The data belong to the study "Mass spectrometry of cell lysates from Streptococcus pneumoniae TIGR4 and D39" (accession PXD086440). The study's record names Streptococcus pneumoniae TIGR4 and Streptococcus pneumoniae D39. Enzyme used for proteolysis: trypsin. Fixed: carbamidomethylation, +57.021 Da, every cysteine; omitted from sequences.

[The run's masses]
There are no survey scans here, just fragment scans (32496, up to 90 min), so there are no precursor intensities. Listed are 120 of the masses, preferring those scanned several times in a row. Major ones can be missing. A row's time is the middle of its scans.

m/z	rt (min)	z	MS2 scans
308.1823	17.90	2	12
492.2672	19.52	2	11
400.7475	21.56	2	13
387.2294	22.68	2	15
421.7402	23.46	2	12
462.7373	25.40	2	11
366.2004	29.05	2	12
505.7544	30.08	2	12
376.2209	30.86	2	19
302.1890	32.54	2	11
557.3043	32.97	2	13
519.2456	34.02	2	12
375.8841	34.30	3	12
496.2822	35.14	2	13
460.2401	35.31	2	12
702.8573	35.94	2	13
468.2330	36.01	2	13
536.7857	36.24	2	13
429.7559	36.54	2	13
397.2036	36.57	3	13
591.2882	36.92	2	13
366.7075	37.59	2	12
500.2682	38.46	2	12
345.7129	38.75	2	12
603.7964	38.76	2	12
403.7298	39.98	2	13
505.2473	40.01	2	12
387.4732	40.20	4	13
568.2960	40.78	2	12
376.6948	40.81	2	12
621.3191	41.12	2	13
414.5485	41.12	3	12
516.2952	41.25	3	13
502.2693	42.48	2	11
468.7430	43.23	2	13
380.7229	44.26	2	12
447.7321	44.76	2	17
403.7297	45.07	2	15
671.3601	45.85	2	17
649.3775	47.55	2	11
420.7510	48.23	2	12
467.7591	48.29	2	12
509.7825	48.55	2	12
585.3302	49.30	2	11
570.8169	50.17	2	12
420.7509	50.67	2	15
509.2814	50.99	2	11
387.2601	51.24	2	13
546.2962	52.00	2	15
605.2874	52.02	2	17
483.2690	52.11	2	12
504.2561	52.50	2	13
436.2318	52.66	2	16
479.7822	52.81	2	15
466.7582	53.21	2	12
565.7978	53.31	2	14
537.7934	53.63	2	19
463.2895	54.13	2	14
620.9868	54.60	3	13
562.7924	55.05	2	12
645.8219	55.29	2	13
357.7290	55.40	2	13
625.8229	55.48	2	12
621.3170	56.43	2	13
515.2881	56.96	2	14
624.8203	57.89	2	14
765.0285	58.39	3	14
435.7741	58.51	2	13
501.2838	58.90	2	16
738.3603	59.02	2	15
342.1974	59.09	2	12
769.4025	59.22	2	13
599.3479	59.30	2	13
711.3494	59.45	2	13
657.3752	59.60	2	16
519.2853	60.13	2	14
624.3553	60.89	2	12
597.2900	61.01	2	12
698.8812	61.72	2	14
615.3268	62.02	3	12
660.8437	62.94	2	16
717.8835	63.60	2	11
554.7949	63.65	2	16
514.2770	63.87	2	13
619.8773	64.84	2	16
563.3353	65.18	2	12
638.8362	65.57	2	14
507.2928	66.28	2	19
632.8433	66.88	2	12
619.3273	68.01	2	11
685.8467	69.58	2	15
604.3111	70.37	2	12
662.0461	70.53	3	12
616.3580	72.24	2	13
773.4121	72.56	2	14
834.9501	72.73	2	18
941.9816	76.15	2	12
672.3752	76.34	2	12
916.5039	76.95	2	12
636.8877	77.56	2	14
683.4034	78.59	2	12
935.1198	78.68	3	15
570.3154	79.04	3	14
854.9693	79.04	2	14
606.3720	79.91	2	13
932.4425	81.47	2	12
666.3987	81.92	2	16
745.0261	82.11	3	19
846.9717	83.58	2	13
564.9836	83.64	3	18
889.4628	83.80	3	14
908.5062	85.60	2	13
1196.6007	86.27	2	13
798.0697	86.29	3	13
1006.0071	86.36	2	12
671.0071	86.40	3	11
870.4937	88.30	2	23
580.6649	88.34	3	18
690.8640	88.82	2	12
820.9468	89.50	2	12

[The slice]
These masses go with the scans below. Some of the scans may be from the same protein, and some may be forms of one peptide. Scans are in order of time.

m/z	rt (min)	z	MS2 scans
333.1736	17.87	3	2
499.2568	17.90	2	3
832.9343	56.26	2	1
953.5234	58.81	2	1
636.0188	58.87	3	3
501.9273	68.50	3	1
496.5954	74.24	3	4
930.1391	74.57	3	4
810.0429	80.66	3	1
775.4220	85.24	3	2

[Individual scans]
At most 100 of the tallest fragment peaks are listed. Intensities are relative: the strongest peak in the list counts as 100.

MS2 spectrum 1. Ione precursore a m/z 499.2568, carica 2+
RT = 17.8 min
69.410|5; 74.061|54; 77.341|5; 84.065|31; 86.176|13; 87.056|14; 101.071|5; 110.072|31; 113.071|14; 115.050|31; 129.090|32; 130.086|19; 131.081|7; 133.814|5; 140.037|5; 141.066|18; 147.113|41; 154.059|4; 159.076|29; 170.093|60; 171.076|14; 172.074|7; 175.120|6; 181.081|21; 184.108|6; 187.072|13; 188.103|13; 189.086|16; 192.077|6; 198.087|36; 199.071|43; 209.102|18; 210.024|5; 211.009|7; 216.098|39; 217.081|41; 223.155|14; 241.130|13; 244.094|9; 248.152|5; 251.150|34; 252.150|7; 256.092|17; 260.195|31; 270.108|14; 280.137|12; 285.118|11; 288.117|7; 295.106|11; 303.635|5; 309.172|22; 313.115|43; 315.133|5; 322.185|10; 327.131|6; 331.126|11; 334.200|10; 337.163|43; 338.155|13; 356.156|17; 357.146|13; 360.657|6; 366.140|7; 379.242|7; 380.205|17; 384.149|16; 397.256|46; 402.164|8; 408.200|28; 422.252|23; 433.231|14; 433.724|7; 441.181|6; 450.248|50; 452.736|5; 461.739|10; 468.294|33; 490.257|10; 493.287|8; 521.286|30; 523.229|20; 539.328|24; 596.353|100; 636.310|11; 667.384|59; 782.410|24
Ions assigned: 147.113 (y1), 260.195 (y2), 397.256 (y3), 468.294 (y4), 539.328 (y5), 596.353 (y6), 667.384 (y7), 334.200 (y7²⁺), 782.410 (y8), 115.050 (b2), 216.098 (b3), 331.126 (b4), 402.164 (b5), 130.086 (y1-NH3), 379.242 (y3-H2O), 433.231 (y9-H2O²⁺), 433.724 (y9-NH3²⁺), 461.739 (y10-H2O²⁺), 198.087 (b3-H2O), 313.115 (b4-H2O), 384.149 (b5-H2O), 441.181 (b6-H2O), 360.657 (b9-H2O²⁺), 87.056 (a2), 188.103 (a3), 490.257 (precursor-H2O²⁺), 131.081 (int. GT-CO), 141.066 (int. GT-H2O), 159.076 (int. GT), 187.072 (int. DA), 189.086 (int. TD-CO), 199.071 (int. TD-H2O), 209.102 (int. AH), 217.081 (int. TD), 223.155 (int. HL-CO), 244.094 (int. DAG), 251.150 (int. HL), 270.108 (int. TDA-H2O), 288.117 (int. TDA), 315.133 (int. DAGA), 322.185 (int. AHL), 337.163 (int. GAAH), 74.061 (immonium T), 110.072 (immonium H)
Best match: GGTDAGAAHLK (confidence 0.99)

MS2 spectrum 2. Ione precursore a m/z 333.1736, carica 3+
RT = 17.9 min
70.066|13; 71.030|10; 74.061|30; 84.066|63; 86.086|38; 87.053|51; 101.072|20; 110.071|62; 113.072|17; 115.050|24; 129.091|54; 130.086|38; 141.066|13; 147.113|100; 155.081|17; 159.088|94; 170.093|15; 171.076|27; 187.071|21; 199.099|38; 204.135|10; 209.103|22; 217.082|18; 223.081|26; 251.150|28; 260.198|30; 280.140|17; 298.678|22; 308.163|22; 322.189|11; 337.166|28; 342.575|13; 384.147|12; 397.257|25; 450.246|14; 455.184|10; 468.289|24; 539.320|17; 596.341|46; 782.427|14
The same neutral mass as scan 1, at another charge and at about the same time. Recurring here: scan 1's b2, y1, y2, y3, y4, y5, y6 and y8.
Ions assigned: 147.113 (y1), 74.061 (y1²⁺), 260.198 (y2), 397.257 (y3), 468.289 (y4), 539.320 (y5), 596.341 (y6), 298.678 (y6²⁺), 782.427 (y8), 115.050 (b2), 130.086 (y1-NH3), 384.147 (b5-H2O), 280.140 (int. AAH), 322.189 (int. AHL), 110.071 (immonium H)
Best match: GGTDAGAAHLK (confidence 0.99)

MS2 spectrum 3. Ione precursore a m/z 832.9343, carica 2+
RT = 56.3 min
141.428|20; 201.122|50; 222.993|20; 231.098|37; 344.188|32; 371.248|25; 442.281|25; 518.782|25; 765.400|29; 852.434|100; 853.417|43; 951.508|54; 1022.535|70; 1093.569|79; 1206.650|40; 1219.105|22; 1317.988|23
Ions assigned: 442.281 (y4), 765.400 (y7), 852.434 (y8), 951.508 (y9), 1022.535 (y10), 1093.569 (y11), 1206.650 (y12), 201.122 (a2), 231.098 (int. TE)
Best match: EVTELAAVSGHEAPVR (confidence 0.90)

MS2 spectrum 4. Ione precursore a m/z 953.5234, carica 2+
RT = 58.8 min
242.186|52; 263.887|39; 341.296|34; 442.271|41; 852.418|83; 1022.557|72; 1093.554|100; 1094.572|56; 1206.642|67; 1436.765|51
Against scan 3, this peptide measures about 241.18 Da heavier. The peaks in common include scan 3's y4, y8, y10, y11 and y12.
Ions assigned: 442.271 (y4), 852.418 (y8), 1022.557 (y10), 1093.554 (y11), 1206.642 (y12), 1436.765 (y14), 242.186 (b2)
Best match: IKEVTELAAVSGHEAPVR (confidence 0.90)

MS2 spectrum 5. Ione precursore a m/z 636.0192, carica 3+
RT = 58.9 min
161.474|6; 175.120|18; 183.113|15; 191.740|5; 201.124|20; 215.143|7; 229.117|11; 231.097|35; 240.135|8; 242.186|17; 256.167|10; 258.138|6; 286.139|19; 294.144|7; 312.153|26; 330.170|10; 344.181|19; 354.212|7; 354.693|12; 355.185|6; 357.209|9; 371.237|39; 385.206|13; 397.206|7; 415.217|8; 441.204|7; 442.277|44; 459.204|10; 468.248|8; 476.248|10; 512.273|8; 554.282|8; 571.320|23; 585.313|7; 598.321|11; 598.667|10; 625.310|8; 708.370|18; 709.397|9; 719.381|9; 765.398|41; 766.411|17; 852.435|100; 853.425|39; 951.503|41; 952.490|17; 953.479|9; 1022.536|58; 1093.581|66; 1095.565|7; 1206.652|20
Same neutral mass as scan 4, at another charge and at about the same time. Shared peaks include scan 4's b2, y4, y8, y10 and y12.
Ions assigned: 175.120 (y1), 371.237 (y3), 442.277 (y4), 571.320 (y5), 708.370 (y6), 354.693 (y6²⁺), 765.398 (y7), 852.435 (y8), 951.503 (y9), 476.248 (y9²⁺), 1022.536 (y10), 1093.581 (y11), 1206.652 (y12), 598.321 (y17³⁺), 242.186 (b2), 354.212 (y3-NH3), 183.113 (int. VT-H2O), 201.124 (int. VT), 229.117 (int. EV), 231.097 (int. TE), 256.167 (int. LAA), 344.181 (int. TEL), 385.206 (int. ELAA), 397.206 (int. EAPV), 415.217 (int. TELA), 459.204 (int. EVTE)
Best match: IKEVTELAAVSGHEAPVR (confidence 0.99)

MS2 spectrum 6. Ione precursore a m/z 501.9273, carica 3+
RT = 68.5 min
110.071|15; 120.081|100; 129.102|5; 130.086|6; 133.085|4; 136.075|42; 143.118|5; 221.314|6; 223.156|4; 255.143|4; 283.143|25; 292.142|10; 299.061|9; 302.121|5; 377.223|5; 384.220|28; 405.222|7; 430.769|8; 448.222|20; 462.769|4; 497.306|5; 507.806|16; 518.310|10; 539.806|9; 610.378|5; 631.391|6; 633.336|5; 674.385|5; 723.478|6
Ions assigned: 448.222 (y4), 674.385 (y6), 462.769 (y8²⁺), 539.806 (y10²⁺), 129.102 (y1-H2O), 130.086 (y1-NH3), 497.306 (y5-CH4SO), 723.478 (y7-CH4SO), 430.769 (y8-CH4SO²⁺), 507.806 (y10-CH4SO²⁺), 283.143 (a2), 292.142 (int. PGH), 405.222 (int. PGHL), 518.310 (int. PGHLL), 631.391 (int. PGHLLL), 110.071 (immonium H), 120.081 (immonium F), 136.075 (immonium Y)
Best match: FYDPGHLLLPGM(ox)K (confidence 0.90)

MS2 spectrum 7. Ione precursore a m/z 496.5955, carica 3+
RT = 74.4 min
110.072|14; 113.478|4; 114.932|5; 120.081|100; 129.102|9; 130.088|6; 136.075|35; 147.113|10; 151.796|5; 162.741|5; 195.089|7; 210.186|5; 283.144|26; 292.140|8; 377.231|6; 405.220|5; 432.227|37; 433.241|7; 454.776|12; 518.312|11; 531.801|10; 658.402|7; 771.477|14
Compared with scan 6, the neutral mass is about 16.00 Da lighter. Moved by the same mass, divided by the ion's charge: scan 6's y4 to 432.227, y6 to 658.402, y8²⁺ to 454.776, y10²⁺ to 531.801.
Ions assigned: 147.113 (y1), 432.227 (y4), 658.402 (y6), 771.477 (y7), 454.776 (y8²⁺), 531.801 (y10²⁺), 129.102 (y1-H2O), 130.088 (y1-NH3), 283.144 (a2), 195.089 (int. GH), 292.140 (int. PGH), 518.312 (int. PGHLL), 110.072 (immonium H), 120.081 (immonium F), 136.075 (immonium Y)
Best match: FYDPGHLLLPGMK (confidence 0.99)

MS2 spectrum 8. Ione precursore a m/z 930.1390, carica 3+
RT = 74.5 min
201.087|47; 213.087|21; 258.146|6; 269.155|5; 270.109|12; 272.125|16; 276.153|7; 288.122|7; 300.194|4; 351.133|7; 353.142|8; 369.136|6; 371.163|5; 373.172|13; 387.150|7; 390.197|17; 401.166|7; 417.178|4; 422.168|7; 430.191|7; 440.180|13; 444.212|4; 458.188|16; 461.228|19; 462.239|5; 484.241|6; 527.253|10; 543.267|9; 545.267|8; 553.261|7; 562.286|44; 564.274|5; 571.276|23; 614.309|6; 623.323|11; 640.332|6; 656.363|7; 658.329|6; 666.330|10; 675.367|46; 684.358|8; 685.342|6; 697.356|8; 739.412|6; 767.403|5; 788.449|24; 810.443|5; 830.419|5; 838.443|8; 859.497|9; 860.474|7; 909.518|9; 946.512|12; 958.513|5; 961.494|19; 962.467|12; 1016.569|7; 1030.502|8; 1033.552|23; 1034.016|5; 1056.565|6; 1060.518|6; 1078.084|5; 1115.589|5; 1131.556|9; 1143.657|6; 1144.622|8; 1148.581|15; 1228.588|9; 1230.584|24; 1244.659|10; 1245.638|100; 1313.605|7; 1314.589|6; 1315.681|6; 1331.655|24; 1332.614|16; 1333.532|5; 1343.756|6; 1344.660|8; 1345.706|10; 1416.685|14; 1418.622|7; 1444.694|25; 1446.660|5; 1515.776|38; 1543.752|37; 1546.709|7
Ions assigned: 276.153 (y2), 390.197 (y3), 461.228 (y4), 562.286 (y5), 675.367 (y6), 788.449 (y7), 859.497 (y8), 946.512 (y9), 1033.552 (y10), 1148.581 (y11), 1245.638 (y12), 623.323 (y12²⁺), 201.087 (b2), 272.125 (b3), 401.166 (b4), 1230.584 (b12), 1444.694 (b14), 1543.752 (b15), 258.146 (y2-H2O), 373.172 (y3-NH3), 444.212 (y4-NH3), 545.267 (y5-NH3), 658.329 (y6-NH3), 1131.556 (y11-NH3), 1228.588 (y12-NH3), 614.309 (y12-H2O²⁺), 1313.605 (b13-H2O), 1314.589 (b13-NH3), 1515.776 (a15), 213.087 (int. PD), 270.109 (int. PGD), 387.150 (int. PDSS), 458.188 (int. PDSSA), 484.241 (int. PGDTI), 571.276 (int. PDSSAI)
Best match: AEAESFGIRPGDTIVPDSSAILTANEK (confidence 0.99)

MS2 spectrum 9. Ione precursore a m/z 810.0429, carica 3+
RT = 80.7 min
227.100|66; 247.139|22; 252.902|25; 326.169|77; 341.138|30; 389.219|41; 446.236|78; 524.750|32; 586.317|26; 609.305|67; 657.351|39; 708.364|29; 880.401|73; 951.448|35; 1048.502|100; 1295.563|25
Ions assigned: 389.219 (y4), 446.236 (y5), 609.305 (y6), 708.364 (y7), 880.401 (y9), 951.448 (y10), 1048.502 (y11), 524.750 (y11²⁺), 1295.563 (y13), 227.100 (int. PE), 326.169 (int. PEV), 586.317 (int. PEVFL)
Best match: FDPEVFLAVDCSPAGDVYGGQGK (confidence 0.90)

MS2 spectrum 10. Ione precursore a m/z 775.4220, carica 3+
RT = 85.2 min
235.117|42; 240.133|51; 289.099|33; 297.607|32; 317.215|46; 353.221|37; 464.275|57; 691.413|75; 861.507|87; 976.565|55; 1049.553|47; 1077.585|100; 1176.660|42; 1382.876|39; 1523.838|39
Ions assigned: 317.215 (y3), 691.413 (y7), 861.507 (y9), 976.565 (y10), 1077.585 (y11), 1176.660 (y12), 240.133 (b2-H2O), 353.221 (b3-H2O), 235.117 (int. PH)
Best match: EKLTPHVDEVVTDGLGGIFGIK (confidence 0.90)

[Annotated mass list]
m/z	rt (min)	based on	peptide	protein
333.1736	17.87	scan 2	GGTDAGAAHLK	pepA
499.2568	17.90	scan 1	GGTDAGAAHLK	pepA
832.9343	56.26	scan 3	EVTELAAVSGHEAPVR	pepA
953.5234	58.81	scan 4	IKEVTELAAVSGHEAPVR	pepA
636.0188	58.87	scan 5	IKEVTELAAVSGHEAPVR	pepA
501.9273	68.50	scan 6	FYDPGHLLLPGM(ox)K	pepA
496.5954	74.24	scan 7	FYDPGHLLLPGMK	pepA
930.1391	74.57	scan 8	AEAESFGIRPGDTIVPDSSAILTANEK	pepA
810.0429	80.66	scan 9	FDPEVFLAVDCSPAGDVYGGQGK	pepA
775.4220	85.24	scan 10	EKLTPHVDEVVTDGLGGIFGIK	pepA

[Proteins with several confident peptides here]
- Scans 1, 2, 3, 4, 5, 6, 7, 8, 9 and 10: 7 peptides of Glutamyl aminopeptidase PepA (pepA, A0A0H2ZP50). These scans cover residues 8-25, 30-51, 147-173, 227-249, 258-270 and 291-301 of its 354 residues.